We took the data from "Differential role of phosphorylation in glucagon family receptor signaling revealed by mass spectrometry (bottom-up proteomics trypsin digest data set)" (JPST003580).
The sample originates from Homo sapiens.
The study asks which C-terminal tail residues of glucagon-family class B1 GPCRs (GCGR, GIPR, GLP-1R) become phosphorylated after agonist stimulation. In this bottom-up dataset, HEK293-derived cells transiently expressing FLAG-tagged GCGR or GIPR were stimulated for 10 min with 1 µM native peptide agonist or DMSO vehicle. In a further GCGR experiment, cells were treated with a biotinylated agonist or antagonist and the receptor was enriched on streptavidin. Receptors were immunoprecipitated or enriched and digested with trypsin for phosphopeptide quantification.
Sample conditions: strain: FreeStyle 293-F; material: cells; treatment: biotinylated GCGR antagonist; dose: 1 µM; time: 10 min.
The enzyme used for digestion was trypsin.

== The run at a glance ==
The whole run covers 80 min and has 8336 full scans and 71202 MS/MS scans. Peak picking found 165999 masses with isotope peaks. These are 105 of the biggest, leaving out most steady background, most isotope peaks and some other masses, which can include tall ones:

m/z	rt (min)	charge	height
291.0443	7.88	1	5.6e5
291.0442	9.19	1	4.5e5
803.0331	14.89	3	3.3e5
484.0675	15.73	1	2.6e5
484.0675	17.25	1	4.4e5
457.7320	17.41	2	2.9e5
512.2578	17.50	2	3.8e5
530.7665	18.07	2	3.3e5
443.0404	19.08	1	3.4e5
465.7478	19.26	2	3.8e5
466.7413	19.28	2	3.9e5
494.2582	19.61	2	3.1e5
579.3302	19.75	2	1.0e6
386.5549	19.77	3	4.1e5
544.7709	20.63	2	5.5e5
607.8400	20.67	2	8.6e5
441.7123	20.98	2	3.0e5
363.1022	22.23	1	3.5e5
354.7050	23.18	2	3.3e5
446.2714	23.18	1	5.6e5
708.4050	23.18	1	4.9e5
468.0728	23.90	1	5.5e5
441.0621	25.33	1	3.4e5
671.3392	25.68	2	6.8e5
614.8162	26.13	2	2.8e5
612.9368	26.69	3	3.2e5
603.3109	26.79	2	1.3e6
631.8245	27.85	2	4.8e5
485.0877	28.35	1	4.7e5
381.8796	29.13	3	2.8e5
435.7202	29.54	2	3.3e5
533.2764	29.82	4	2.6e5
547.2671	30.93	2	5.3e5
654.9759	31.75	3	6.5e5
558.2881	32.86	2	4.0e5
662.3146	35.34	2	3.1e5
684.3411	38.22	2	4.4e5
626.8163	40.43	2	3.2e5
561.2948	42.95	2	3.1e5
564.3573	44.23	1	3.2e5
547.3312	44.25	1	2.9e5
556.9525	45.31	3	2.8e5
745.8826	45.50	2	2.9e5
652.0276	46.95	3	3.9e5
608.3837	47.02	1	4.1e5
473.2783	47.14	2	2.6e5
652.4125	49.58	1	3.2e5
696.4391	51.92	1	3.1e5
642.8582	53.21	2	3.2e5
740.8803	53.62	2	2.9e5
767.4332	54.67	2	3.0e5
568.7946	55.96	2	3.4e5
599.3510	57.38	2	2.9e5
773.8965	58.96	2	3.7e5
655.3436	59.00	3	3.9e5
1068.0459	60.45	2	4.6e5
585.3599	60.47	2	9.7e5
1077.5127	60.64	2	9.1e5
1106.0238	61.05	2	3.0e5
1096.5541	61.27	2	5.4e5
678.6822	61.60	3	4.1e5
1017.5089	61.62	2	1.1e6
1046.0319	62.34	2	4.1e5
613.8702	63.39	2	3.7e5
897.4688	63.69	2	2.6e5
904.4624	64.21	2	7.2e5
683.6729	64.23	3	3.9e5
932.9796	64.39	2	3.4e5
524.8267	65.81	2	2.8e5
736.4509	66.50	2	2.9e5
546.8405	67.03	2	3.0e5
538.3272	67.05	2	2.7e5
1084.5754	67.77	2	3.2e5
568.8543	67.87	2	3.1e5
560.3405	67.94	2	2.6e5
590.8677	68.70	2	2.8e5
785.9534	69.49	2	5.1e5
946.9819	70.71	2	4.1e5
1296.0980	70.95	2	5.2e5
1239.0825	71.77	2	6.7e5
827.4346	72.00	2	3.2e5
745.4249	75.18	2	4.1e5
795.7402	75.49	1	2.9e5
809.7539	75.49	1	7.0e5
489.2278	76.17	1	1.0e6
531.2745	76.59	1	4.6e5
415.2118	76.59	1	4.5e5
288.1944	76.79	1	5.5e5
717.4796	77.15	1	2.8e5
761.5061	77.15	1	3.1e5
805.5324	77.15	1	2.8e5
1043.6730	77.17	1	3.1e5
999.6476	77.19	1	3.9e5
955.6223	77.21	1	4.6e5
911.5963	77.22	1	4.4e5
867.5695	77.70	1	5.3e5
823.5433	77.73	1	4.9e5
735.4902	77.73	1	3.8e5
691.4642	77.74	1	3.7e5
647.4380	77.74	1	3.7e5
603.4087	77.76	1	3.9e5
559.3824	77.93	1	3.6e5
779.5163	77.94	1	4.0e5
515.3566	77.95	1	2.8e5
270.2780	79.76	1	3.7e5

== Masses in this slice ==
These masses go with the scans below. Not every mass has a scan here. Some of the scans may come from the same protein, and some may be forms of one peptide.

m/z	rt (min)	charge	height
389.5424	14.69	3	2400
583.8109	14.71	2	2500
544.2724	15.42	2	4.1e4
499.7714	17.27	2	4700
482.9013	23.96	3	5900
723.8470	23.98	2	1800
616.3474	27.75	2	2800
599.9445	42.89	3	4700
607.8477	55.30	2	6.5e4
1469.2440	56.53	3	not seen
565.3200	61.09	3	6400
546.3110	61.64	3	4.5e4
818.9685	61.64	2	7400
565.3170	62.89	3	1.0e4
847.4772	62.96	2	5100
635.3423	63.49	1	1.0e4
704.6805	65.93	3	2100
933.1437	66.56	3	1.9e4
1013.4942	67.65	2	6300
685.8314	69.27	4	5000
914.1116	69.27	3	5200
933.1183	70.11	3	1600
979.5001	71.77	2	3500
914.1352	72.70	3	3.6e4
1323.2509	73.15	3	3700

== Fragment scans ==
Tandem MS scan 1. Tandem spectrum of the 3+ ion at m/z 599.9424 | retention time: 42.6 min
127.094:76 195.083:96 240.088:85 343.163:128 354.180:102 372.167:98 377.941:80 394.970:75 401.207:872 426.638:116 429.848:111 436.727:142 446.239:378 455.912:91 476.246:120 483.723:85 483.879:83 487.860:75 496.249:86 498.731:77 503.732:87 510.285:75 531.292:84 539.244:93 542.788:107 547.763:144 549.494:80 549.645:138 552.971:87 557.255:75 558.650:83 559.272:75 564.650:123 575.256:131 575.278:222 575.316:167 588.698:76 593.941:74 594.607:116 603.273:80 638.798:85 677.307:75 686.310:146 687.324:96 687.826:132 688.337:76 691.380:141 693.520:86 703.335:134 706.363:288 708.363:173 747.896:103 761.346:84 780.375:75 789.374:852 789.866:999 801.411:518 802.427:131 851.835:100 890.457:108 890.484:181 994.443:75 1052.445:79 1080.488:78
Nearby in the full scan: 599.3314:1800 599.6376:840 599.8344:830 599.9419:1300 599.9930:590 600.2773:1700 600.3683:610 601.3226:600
Interpreted peaks: 446.239 is y4+, 575.278 is y5+, 703.335 is y6+, 1080.488 is y9+, 687.324 is y11++, 789.374 is y13++, 994.443 is b8+, 686.310 is y6-NH3+, 343.163 is y6-H2O++, 780.375 is y13-H2O++, 539.244 is b9-H2O++, 603.273 is b10-H2O++, 593.941 is precursor-H2O+++, 687.826 is y11++ 13C
ID: GYGFVH[Carbamidomethyl]FETQEAAER
Match probability: 35%
Alternatives: none of these - 65%

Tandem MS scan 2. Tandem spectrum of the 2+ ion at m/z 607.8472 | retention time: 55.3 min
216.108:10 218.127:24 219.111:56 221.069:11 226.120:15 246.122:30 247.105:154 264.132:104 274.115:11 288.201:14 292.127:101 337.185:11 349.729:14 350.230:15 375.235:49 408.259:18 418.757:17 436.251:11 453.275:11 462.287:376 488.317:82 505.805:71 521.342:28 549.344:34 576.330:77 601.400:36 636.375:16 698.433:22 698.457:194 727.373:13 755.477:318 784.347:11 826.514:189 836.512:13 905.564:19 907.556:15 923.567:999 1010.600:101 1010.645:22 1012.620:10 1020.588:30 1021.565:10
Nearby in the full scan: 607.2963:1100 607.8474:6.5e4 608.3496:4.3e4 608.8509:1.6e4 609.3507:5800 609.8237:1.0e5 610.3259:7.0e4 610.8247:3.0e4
Interpreted peaks: 288.201 is y2+, 375.235 is y3+, 488.317 is y4+, 601.400 is y5+, 698.457 is y6+, 349.729 is y6++, 755.477 is y7+, 826.514 is y8+, 923.567 is y9+, 462.287 is y9++, 1010.600 is y10+, 505.805 is y10++, 292.127 is b2+, 727.373 is b7+, 905.564 is y9-H2O+, 453.275 is y9-H2O++, 274.115 is b2-H2O+, 264.132 is a2+, 226.120 is internal PAG
ID: [Carbamidomethyl]-FSPAGPILSIR
Match probability: 85%
Alternatives: none of these - 15%

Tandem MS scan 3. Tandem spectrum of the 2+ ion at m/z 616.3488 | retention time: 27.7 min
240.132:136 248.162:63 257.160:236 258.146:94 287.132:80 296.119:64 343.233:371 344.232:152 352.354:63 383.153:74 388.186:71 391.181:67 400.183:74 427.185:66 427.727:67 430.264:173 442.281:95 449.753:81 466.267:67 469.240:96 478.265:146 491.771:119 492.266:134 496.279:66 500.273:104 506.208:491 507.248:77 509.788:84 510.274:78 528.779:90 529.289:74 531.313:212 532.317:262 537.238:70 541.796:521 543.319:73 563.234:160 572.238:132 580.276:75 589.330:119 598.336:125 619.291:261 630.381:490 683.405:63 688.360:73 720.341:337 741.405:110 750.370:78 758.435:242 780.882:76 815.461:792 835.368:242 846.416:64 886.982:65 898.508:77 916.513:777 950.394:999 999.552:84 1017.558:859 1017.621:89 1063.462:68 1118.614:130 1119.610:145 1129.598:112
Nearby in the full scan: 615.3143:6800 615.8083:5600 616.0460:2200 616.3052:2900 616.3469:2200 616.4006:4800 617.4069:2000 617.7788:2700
Interpreted peaks: 343.233 is y3+, 430.264 is y4+, 531.313 is y5+, 630.381 is y6+, 758.435 is y7+, 815.461 is y8+, 916.513 is y9+, 1017.558 is y10+, 1118.614 is y11+, 741.405 is y7-NH3+, 898.508 is y9-H2O+, 449.753 is y9-H2O++, 999.552 is y10-H2O+, 500.273 is y10-H2O++, 287.132 is internal TGQ, 1119.610 is y11+ 13C
ID: LTTTGQVTSPVK
Match probability: 99%

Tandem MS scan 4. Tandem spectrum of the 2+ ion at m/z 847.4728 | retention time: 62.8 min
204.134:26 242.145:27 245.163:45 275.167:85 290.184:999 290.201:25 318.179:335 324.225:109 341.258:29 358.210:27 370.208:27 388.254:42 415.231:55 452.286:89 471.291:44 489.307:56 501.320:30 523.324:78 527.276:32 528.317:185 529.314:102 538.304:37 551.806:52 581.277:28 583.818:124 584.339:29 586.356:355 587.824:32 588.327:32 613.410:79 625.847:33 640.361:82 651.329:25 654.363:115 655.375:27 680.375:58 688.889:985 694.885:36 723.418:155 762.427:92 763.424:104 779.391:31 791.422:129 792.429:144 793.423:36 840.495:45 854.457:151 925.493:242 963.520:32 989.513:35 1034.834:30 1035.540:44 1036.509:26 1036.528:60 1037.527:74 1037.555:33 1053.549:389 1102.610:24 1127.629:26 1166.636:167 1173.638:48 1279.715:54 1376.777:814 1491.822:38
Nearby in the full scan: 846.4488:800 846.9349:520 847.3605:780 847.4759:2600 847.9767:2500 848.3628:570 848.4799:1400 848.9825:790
Interpreted peaks: 204.134 is y2+, 275.167 is y3+, 388.254 is y4+, 489.307 is y5+, 586.356 is y6+, 723.418 is y7+, 854.457 is y8+, 925.493 is y9+, 1053.549 is y10+, 527.276 is y10++, 1166.636 is y11+, 583.818 is y11++, 1279.715 is y12+, 640.361 is y12++, 1376.777 is y13+, 688.889 is y13++, 762.427 is y14++, 318.179 is b2+, 415.231 is b3+, 528.317 is b4+, 840.495 is b7+, 471.291 is y5-H2O+, 1035.540 is y10-H2O+, 1036.528 is y10-NH3+, 680.375 is y13-NH3++, 290.184 is a2+, 324.225 is internal PLI, 358.210 is internal FPL, 452.286 is internal PLIQ, 523.324 is internal PLIQA, 654.363 is internal PLIQAM, 1037.527 is y10-NH3+ 13C
ID: [Carbamidomethyl]-LFPLIQAMHPTLAGK
Match probability: 85%
Alternatives: none of these - 15%

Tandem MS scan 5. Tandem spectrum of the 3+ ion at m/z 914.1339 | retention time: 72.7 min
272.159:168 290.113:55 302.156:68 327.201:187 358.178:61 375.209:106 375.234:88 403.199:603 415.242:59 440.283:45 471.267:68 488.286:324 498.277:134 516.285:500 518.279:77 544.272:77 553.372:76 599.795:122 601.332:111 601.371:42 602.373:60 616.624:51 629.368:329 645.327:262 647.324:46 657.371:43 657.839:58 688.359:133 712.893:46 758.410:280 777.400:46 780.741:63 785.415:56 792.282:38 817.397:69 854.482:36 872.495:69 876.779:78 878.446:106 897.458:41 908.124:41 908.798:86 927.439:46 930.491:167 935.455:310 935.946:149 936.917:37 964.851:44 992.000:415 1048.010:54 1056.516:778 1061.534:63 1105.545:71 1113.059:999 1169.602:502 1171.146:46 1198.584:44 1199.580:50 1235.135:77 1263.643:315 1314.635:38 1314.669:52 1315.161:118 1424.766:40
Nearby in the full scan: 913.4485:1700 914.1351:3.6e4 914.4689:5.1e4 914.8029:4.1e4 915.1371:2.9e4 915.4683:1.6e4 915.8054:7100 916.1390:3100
Interpreted peaks: 375.234 is y3+, 601.332 is y5+, 688.359 is y6+, 817.397 is y7+, 930.491 is y8+, 1061.534 is y9+, 1198.584 is y10+, 599.795 is y10++, 1424.766 is y12+, 712.893 is y12++, 777.400 is y13++, 935.455 is y16++, 992.000 is y17++, 1056.516 is y18++, 1113.059 is y19++, 1169.602 is y20++, 1235.135 is y21++, 1263.643 is y22++, 272.159 is b3+, 403.199 is b4+, 516.285 is b5+, 629.368 is b6+, 758.410 is b7+, 647.324 is y11-H2O++, 1048.010 is y18-NH3++, 498.277 is b5-H2O+, 897.458 is b16-NH3++, 375.209 is a4+, 488.286 is a5+, 601.371 is a6+, 908.124 is precursor-H2O+++, 302.156 is internal GML, 1199.580 is y10+ 13C
ID: ITGMLLEIDNSELLHMLESPESLR
Match probability: 99%

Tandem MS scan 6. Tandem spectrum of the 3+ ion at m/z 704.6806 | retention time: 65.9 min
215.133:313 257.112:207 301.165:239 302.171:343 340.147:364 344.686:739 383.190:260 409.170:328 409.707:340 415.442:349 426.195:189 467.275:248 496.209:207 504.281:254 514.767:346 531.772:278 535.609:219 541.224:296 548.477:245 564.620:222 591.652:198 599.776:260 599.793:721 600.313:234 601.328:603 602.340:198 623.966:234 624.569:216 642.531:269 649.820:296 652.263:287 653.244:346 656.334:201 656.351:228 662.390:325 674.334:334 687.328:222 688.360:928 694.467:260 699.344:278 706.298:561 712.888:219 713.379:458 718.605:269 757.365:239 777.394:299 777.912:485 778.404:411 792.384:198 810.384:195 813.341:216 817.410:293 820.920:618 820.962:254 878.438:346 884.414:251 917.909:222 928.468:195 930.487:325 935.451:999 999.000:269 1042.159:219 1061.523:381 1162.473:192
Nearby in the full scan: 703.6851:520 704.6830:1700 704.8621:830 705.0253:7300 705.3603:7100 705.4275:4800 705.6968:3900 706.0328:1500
Against scan 5, this peptide measures about 628.36 Da lighter. The peaks in common include scan 5's y6+, y7+, y8+, y9+, y10++, y12++, y13++ and y16++.
Interpreted peaks: 504.281 is y4+, 601.328 is y5+, 301.165 is y5++, 688.360 is y6+, 344.686 is y6++, 817.410 is y7+, 930.487 is y8+, 1061.523 is y9+, 599.793 is y10++, 656.334 is y11++, 712.888 is y12++, 777.394 is y13++, 820.920 is y14++, 935.451 is y16++, 623.966 is y16+++, 340.147 is b3-H2O+, 541.224 is b5-H2O+
ID: EIDNSELLHMLESPESLR
Match probability: 99%

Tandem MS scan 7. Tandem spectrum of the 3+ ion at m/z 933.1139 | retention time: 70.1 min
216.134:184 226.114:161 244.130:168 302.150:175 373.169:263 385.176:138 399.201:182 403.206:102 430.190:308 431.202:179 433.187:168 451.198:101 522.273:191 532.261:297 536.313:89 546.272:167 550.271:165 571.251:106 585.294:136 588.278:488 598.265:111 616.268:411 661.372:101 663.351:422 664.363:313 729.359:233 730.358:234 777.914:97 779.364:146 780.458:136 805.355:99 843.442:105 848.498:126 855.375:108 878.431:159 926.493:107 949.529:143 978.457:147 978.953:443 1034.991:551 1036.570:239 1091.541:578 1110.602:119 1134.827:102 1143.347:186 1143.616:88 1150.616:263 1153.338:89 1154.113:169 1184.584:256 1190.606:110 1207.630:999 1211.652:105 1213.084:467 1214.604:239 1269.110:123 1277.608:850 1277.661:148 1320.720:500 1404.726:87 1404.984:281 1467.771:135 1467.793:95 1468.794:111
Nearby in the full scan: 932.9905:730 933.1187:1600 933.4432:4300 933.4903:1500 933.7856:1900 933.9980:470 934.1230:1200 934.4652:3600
Interpreted peaks: 399.201 is y3+, 855.375 is y15++, 978.457 is y17++, 1034.991 is y18++, 1091.541 is y19++, 1184.584 is y20++, 1213.084 is y21++, 1277.608 is y22++, 244.130 is b2+, 373.169 is b3+, 430.190 is b4+, 616.268 is b5+, 729.359 is b6+, 1269.110 is y22-NH3++, 598.265 is b5-H2O+, 216.134 is a2+, 588.278 is a5+
ID: [Carbamidomethyl]-SVEGWILFVTGVHEEATEEDIHDK
Match probability: 35%
Alternatives: none of these - 65%

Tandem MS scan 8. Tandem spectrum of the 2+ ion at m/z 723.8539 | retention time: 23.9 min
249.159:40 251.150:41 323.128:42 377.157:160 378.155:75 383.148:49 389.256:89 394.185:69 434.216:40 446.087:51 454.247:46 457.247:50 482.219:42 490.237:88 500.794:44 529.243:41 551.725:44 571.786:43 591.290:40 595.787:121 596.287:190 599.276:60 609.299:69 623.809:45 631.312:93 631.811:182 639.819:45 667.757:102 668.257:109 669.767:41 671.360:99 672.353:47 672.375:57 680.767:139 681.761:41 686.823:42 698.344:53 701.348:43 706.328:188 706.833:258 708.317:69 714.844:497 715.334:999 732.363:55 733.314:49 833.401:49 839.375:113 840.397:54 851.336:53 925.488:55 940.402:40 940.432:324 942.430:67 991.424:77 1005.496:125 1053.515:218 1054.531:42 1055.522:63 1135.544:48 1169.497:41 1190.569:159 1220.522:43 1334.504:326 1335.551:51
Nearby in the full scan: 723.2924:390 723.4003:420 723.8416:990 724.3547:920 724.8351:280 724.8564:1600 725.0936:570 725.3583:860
Interpreted peaks: 434.216 is y3+, 839.375 is y6+, 940.432 is y7+, 1053.515 is y8+, 1190.569 is y9+, 595.787 is y9++, 631.312 is y10++, 394.185 is b3+, 708.317 is y5-NH3+, 377.157 is b3-NH3+, 490.237 is b4-NH3+, 591.290 is b5-NH3+, 833.401 is b7-NH3+, 714.844 is precursor-H2O++, 715.334 is precursor-NH3++, 251.150 is internal HL
ID: [Carbamidomethyl]-QAHLTNQYMQR
Match probability: 65%
Alternatives: none of these - 35%

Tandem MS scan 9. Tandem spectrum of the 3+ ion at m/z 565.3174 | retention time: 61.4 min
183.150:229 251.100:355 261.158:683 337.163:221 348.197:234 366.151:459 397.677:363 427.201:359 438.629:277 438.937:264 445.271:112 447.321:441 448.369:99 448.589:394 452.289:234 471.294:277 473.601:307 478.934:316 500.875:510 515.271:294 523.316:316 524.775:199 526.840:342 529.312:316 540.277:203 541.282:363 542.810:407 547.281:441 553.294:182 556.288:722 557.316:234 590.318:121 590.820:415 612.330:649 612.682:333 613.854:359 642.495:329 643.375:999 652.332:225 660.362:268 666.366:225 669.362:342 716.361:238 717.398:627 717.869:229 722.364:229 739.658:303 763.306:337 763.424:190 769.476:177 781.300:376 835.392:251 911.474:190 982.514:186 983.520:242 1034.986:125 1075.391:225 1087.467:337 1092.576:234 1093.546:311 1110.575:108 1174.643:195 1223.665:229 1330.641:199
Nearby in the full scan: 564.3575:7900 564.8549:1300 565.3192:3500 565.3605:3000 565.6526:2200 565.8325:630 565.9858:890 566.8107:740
Interpreted peaks: none
ID: no reliable match

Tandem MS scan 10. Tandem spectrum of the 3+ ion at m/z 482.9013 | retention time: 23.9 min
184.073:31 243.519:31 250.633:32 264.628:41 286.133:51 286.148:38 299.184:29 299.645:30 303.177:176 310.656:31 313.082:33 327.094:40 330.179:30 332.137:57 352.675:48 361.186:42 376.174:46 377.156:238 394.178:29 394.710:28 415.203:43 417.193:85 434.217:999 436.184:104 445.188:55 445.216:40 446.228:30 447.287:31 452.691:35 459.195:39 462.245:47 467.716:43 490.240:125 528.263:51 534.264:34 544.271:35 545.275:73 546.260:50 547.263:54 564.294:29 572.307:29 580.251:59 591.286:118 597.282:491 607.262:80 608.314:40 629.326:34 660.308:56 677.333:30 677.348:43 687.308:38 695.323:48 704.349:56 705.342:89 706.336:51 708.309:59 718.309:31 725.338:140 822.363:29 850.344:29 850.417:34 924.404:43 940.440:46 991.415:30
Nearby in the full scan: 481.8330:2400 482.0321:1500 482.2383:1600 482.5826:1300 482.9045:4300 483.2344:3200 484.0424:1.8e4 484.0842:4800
Interpreted peaks: 303.177 is y2+, 434.217 is y3+, 597.282 is y4+, 725.338 is y5+, 394.178 is b3+, 608.314 is b5+, 850.417 is b7+, 286.148 is y2-NH3+, 417.193 is y3-NH3+, 580.251 is y4-NH3+, 708.309 is y5-NH3+, 822.363 is y6-NH3+, 376.174 is b3-H2O+, 377.156 is b3-NH3+, 490.240 is b4-NH3+, 591.286 is b5-NH3+, 704.349 is b6-H2O+, 352.675 is b6-H2O++
ID: QAH[Carbamidomethyl]LTNQYMQR
Match probability: 40%
Alternatives: [Carbamidomethyl]-QAHLTNQYMQR - 30%; none of these - 30%
The fragments leave the site open.

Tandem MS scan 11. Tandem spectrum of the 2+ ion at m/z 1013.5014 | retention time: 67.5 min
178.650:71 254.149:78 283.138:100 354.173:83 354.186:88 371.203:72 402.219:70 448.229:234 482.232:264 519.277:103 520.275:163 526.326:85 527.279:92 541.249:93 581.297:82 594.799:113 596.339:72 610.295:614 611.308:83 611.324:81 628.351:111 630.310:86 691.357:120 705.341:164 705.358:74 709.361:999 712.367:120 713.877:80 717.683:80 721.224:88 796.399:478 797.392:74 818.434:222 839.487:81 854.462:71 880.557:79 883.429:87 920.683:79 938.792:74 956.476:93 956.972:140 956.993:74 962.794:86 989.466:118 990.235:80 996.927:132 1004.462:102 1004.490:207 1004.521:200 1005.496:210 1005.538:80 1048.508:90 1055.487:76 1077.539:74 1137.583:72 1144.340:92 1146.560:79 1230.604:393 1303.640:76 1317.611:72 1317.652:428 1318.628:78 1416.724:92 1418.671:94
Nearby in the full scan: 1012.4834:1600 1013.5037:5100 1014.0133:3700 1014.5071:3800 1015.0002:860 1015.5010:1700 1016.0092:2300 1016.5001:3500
Interpreted peaks: 448.229 is y3+, 519.277 is y4+, 705.358 is y5+, 818.434 is y6+, 1004.521 is y7+, 1230.604 is y9+, 1317.652 is y10+, 1416.724 is y11+, 956.476 is y16++, 283.138 is b3+, 354.173 is b4+, 482.232 is b5+, 610.295 is b6+, 709.361 is b7+, 796.399 is b8+, 691.357 is b7-H2O+, 1303.640 is b12-H2O+, 1004.490 is precursor-H2O++, 956.972 is y16++ 13C
ID: NPAAQQVSPEWIWAC[Carbamidomethyl]IR
Match probability: 99%

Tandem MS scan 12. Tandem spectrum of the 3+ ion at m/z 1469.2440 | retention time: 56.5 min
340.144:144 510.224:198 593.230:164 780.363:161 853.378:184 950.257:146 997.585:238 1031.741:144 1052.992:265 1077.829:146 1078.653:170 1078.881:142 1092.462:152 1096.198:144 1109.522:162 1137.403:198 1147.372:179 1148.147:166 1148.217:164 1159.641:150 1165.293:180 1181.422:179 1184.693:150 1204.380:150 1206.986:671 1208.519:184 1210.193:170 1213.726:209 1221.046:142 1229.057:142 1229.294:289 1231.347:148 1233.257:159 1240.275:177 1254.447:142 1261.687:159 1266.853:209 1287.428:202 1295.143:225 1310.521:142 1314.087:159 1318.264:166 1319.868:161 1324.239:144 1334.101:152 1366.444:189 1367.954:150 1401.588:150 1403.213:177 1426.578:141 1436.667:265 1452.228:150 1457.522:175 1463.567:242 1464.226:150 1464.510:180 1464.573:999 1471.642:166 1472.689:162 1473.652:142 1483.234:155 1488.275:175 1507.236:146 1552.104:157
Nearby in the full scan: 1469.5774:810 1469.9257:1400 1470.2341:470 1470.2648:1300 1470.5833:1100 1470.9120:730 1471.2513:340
Interpreted peaks: none
ID: none found

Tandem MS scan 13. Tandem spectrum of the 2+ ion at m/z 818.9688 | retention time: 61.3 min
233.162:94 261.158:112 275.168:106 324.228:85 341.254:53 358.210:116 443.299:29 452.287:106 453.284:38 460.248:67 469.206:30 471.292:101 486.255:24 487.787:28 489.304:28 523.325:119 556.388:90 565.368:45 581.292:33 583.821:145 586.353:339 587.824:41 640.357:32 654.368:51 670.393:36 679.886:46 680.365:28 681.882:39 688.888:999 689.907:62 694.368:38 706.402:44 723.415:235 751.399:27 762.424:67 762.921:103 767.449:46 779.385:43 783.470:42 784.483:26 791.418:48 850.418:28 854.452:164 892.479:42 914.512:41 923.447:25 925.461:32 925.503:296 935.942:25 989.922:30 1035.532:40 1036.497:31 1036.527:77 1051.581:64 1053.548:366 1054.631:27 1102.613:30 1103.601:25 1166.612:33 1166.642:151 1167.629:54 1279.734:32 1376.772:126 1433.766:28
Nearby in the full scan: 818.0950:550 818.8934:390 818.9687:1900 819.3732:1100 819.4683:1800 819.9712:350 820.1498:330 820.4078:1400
Compared with scan 4, the neutral mass is about 57.01 Da lighter. Shared peaks include that scan's y10+, y11+, y11++, y12+, y12++, y13+, y13++ and y14++. Moved by the same mass: that scan's b7+ to 783.470.
Interpreted peaks: 275.168 is y3+, 489.304 is y5+, 586.353 is y6+, 723.415 is y7+, 854.452 is y8+, 925.503 is y9+, 1053.548 is y10+, 1166.642 is y11+, 583.821 is y11++, 1279.734 is y12+, 640.357 is y12++, 1376.772 is y13+, 688.888 is y13++, 762.424 is y14++, 261.158 is b2+, 358.210 is b3+, 471.292 is b4+, 783.470 is b7+, 914.512 is b8+, 1051.581 is b9+, 681.882 is b12++, 706.402 is y7-NH3+, 1035.532 is y10-H2O+, 1036.527 is y10-NH3+, 679.886 is y13-H2O++, 680.365 is y13-NH3++, 453.284 is b4-H2O+, 233.162 is a2+, 443.299 is a4+, 324.228 is internal PLI, 452.287 is internal PLIQ, 523.325 is internal PLIQA, 762.921 is y14++ 13C
ID: LFPLIQAMHPTLAGK
Match probability: 99%

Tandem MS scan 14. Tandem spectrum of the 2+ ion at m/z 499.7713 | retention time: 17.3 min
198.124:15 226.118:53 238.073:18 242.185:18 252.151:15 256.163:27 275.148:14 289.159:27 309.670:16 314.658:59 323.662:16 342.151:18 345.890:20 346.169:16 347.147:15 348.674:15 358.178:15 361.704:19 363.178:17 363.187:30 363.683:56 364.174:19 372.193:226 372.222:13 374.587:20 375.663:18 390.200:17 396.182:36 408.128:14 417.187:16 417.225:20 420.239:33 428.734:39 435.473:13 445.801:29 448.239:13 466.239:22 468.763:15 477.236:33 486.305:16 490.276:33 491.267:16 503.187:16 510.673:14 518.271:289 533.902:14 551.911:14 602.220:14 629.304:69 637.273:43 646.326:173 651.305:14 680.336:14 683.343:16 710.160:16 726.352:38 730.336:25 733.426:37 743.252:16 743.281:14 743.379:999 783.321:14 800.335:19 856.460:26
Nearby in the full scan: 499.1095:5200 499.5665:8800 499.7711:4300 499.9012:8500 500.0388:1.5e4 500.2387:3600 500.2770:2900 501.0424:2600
Interpreted peaks: 289.159 is y2+, 417.225 is y3+, 518.271 is y4+, 646.326 is y5+, 323.662 is y5++, 743.379 is y6+, 372.193 is y6++, 856.460 is y7+, 428.734 is y7++, 256.163 is b3+, 629.304 is y5-NH3+, 314.658 is y5-H2O++, 726.352 is y6-NH3+, 363.187 is y6-H2O++, 363.683 is y6-NH3++, 491.267 is precursor-NH3++, 198.124 is internal PQ-CO, 226.118 is internal PQ
ID: AAIPQTQNR
Match probability: 99%

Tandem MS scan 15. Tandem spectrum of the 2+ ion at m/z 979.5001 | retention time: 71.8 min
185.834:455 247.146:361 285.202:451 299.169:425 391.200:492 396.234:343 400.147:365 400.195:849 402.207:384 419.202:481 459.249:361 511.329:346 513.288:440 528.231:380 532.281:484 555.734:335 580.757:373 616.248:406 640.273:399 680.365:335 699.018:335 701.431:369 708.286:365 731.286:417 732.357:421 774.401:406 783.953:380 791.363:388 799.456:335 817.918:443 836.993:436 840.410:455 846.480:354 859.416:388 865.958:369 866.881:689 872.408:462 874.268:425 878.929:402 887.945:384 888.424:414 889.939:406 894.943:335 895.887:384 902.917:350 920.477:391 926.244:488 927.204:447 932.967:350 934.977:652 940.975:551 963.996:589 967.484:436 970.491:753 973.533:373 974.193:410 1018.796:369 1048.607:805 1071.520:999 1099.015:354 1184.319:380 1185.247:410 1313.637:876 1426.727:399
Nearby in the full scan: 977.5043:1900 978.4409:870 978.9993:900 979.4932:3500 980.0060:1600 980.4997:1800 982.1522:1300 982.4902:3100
Interpreted peaks: 400.195 is y3+, 513.288 is y4+, 1071.520 is y9+, 1313.637 is y11+, 1426.727 is y12+, 419.202 is b4+, 532.281 is b5+, 774.401 is b7+, 391.200 is a4+, 970.491 is precursor-H2O++
ID: ITGM[Oxidation]LLEIDNSELLHML
Match probability: 85%
Alternatives: none of these - 15%

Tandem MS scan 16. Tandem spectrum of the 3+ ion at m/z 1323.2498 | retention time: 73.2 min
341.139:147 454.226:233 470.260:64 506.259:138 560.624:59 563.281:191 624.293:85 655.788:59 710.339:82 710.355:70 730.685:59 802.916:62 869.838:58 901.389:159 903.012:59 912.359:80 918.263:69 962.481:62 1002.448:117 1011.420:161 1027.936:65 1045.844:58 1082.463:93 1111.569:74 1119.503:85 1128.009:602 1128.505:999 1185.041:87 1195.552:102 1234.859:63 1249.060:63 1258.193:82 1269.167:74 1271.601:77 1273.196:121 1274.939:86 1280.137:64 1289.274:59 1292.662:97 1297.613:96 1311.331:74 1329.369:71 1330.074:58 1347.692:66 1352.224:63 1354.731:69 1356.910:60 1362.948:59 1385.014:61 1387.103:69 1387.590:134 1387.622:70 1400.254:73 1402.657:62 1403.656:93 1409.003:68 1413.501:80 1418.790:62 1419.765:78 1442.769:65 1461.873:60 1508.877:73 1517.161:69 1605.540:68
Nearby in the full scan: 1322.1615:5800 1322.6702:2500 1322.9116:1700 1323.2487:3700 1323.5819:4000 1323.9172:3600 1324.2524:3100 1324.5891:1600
Interpreted peaks: 506.259 is y4+, 563.281 is y5+, 710.355 is y6+, 1002.448 is y8+, 901.389 is y14++, 1128.009 is y18++, 1249.060 is y20++, 912.359 is b7+, 1011.420 is b8+, 1082.463 is b9+, 1195.552 is b10+, 1119.503 is y18-NH3++, 454.226 is internal EIPN, 1128.505 is y18++ 13C
ID: C[Carbamidomethyl]WTYETAVALDC[Carbamidomethyl]EIPNELPYNDYFEYFGPDFK selected as M+1
Match probability: 75%
Alternatives: C[Carbamidomethyl]WTYETAVALDC[Carbamidomethyl]EIPN[Deamidated]ELPYNDYFEYFGPDFK - 10%; none of these - 15%
The extra dalton could be deamidation or an isotope peak.

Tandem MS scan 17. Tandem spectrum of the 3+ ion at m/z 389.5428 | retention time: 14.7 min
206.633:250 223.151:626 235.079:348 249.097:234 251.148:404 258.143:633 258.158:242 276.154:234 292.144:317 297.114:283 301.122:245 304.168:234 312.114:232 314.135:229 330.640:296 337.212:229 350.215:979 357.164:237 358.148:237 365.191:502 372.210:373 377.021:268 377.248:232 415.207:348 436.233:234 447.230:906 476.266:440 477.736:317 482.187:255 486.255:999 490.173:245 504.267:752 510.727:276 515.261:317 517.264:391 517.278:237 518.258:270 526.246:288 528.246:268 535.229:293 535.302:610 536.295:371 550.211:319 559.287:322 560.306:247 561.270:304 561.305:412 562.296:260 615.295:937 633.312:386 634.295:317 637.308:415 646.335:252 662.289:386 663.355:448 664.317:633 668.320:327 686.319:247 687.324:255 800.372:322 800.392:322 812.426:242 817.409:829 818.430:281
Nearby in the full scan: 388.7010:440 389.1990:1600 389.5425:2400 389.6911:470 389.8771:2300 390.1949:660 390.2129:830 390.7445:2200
Interpreted peaks: 276.154 is y2+, 504.267 is y4+, 817.409 is y7+, 477.736 is y8++, 350.215 is b3+, 535.302 is b5+, 663.355 is b6+, 258.143 is y2-H2O+, 486.255 is y4-H2O+, 615.295 is y5-NH3+, 800.372 is y7-NH3+, 447.230 is b4-NH3+, 517.278 is b5-H2O+, 646.335 is b6-NH3+, 365.191 is internal LHN, 436.233 is internal LHNA
ID: VLHNAQEVEK
Match probability: 99%

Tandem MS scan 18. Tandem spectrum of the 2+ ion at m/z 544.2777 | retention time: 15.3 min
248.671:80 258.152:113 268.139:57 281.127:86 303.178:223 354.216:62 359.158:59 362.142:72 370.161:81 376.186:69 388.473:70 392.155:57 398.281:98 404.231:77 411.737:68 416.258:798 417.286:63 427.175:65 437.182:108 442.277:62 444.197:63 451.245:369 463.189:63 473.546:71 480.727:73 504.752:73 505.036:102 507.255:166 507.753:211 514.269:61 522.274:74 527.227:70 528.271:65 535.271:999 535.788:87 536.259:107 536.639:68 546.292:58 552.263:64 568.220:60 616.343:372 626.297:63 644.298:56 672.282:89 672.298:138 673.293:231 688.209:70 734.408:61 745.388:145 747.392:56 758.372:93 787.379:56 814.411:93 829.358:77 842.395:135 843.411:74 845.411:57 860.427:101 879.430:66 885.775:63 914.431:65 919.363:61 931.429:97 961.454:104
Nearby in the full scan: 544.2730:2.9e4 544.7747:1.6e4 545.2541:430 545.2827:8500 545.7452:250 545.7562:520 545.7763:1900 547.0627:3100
Interpreted peaks: 303.178 is y3+, 416.258 is y4+, 616.343 is y6+, 745.388 is y7+, 451.245 is y8++, 672.298 is b5+, 842.395 is b7+, 528.271 is y5-NH3+, 644.298 is a5+, 814.411 is a7+, 535.271 is precursor-H2O++
ID: E[Carbamidomethyl]REAELGAR
Match probability: 60%
Alternatives: [Carbamidomethyl]-EREAELGAR - 20%; none of these - 20%
The fragments leave the site open.

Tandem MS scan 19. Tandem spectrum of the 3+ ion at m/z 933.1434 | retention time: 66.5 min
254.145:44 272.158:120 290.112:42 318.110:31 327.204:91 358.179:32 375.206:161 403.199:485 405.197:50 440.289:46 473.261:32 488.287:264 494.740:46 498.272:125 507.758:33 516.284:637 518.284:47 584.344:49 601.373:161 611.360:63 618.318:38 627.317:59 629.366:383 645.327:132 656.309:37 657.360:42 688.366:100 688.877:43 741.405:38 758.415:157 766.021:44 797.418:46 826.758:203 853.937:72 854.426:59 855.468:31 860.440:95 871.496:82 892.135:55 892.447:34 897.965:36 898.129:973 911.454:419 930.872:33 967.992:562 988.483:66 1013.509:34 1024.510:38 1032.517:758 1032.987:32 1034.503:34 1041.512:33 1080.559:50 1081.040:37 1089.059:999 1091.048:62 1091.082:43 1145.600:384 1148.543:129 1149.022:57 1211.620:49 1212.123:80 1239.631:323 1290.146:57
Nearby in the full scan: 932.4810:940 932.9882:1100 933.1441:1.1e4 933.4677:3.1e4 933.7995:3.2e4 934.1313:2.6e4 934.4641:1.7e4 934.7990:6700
Interpreted peaks: 688.366 is y6+, 741.405 is y12++, 272.158 is b3+, 403.199 is b4+, 516.284 is b5+, 629.366 is b6+, 758.415 is b7+, 871.496 is b8+, 498.272 is b5-H2O+, 611.360 is b6-H2O+, 375.206 is a4+, 488.287 is a5+, 601.373 is a6+
ID: ITGMLLEIDNSELLHM[Carbamidomethyl]LESPESLR
Match probability: 30%
Alternatives: ITGMLLEIDNSELLH[Carbamidomethyl]MLESPESLR - 5%; none of these - 65%
The fragments leave the site open.

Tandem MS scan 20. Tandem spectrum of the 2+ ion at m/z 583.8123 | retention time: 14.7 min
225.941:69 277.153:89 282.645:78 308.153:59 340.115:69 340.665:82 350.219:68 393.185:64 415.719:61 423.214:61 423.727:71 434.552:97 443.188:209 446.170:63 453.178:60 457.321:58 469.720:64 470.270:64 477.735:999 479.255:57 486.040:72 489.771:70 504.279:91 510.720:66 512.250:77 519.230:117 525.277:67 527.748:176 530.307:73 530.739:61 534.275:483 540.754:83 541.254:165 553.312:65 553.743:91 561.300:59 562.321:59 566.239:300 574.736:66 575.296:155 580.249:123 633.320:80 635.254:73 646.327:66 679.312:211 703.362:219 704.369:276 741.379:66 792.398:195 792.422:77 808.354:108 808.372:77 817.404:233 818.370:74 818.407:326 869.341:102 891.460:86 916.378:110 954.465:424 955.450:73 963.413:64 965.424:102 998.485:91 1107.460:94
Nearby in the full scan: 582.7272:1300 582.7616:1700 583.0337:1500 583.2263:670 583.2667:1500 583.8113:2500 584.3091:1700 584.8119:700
Same neutral mass as scan 17, in a different charge state and at about the same time. The peaks in common include scan 17's b3+, y7+ and y8++.
Interpreted peaks: 703.362 is y6+, 817.404 is y7+, 954.465 is y8+, 477.735 is y8++, 534.275 is y9++, 350.219 is b3+, 792.398 is b7+, 891.460 is b8+, 308.153 is y5-NH3++, 525.277 is y9-H2O++, 646.327 is b6-NH3+, 575.296 is precursor-NH3++, 443.188 is internal NAQE
ID: VLHNAQEVEK
Match probability: 99%

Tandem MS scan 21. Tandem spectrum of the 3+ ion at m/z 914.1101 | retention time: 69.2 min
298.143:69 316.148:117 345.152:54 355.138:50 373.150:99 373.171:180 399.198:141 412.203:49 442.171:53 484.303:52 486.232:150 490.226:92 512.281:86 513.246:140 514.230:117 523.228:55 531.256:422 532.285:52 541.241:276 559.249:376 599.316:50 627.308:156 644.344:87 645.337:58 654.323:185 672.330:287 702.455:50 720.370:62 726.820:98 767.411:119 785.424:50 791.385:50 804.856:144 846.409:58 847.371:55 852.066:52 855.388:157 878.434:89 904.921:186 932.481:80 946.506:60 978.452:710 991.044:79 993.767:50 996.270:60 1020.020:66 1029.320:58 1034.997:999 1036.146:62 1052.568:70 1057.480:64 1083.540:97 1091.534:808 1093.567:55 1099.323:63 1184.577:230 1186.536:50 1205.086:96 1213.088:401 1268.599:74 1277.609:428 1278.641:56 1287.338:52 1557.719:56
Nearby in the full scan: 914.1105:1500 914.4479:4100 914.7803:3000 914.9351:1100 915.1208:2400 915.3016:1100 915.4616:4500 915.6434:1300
Interpreted peaks: 399.198 is y3+, 512.281 is y4+, 627.308 is y5+, 1057.480 is y9+, 1186.536 is y10+, 726.820 is y12++, 804.856 is y14++, 855.388 is y15++, 904.921 is y16++, 978.452 is y17++, 1034.997 is y18++, 1091.534 is y19++, 1184.577 is y20++, 1213.088 is y21++, 1277.609 is y22++, 316.148 is b3+, 373.171 is b4+, 559.249 is b5+, 672.330 is b6+, 785.424 is b7+, 932.481 is b8+, 1268.599 is y22-H2O++, 298.143 is b3-H2O+, 541.241 is b5-H2O+, 654.323 is b6-H2O+, 767.411 is b7-H2O+, 531.256 is a5+, 644.344 is a6+, 355.138 is internal EGW-H2O, 373.150 is internal EGW, 486.232 is internal EGWI
ID: SVEGWILFVTGVHEEATEEDIHDK
Match probability: 99%

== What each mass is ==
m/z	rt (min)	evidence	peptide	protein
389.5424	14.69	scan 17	VLHNAQEVEK	LIG3
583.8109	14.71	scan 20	VLHNAQEVEK	LIG3
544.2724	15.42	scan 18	E[Carbamidomethyl]REAELGAR (uncertain)	PABPC1 (or a close relative), if the peptide is right
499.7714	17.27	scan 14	AAIPQTQNR	PABPC1
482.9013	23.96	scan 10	QAH[Carbamidomethyl]LTNQYMQR (only a guess)	PABPC1, if the peptide is right
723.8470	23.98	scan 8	[Carbamidomethyl]-QAHLTNQYMQR (uncertain)	PABPC1, if the peptide is right
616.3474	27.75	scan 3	LTTTGQVTSPVK	LIG3
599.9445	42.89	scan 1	GYGFVH[Carbamidomethyl]FETQEAAER (only a guess)	PABPC1, if the peptide is right
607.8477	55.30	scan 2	[Carbamidomethyl]-FSPAGPILSIR	PABPC1 (or a close relative)
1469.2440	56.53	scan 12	no label	-
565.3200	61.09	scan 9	no label	-
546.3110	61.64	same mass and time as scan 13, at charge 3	LFPLIQAMHPTLAGK	PABPC1 (or a close relative)
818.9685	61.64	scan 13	LFPLIQAMHPTLAGK	PABPC1 (or a close relative)
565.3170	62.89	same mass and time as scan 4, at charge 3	[Carbamidomethyl]-LFPLIQAMHPTLAGK	PABPC1 (or a close relative)
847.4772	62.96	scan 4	[Carbamidomethyl]-LFPLIQAMHPTLAGK	PABPC1 (or a close relative)
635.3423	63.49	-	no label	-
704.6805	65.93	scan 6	EIDNSELLHMLESPESLR	PABPC1 (or a close relative)
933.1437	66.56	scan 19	ITGMLLEIDNSELLHM[Carbamidomethyl]LESPESLR (only a guess)	PABPC1 (or a close relative), if the peptide is right
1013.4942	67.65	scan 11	NPAAQQVSPEWIWAC[Carbamidomethyl]IR	LIG3
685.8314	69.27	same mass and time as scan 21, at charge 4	SVEGWILFVTGVHEEATEEDIHDK	RBM8A
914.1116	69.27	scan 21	SVEGWILFVTGVHEEATEEDIHDK	RBM8A
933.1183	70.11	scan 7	[Carbamidomethyl]-SVEGWILFVTGVHEEATEEDIHDK (only a guess)	RBM8A, if the peptide is right
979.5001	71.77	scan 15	ITGM[Oxidation]LLEIDNSELLHML	PABPC1 (or a close relative)
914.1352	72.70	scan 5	ITGMLLEIDNSELLHMLESPESLR	PABPC1 (or a close relative)
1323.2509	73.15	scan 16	C[Carbamidomethyl]WTYETAVALDC[Carbamidomethyl]EIPNELPYNDYFEYFGPDFK selected as M+1 (uncertain)	HDAC2

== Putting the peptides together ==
- Scans 2, 4, 5, 6, 13, 14 and 15: 6 peptides of Polyadenylate-binding protein 1 (PABPC1, P11940). These scans cover residues 31-41, 411-419 and 566-604 of its 636 residues. 5 of the peptides could also come from a close relative. Scans 1, 8, 10, 18 and 19 may belong here too.
- Scans 3, 11, 17 and 20: 3 peptides of DNA ligase 3 (LIG3, P49916). These scans cover residues 202-213, 454-463 and 985-1001 of its 1009 residues.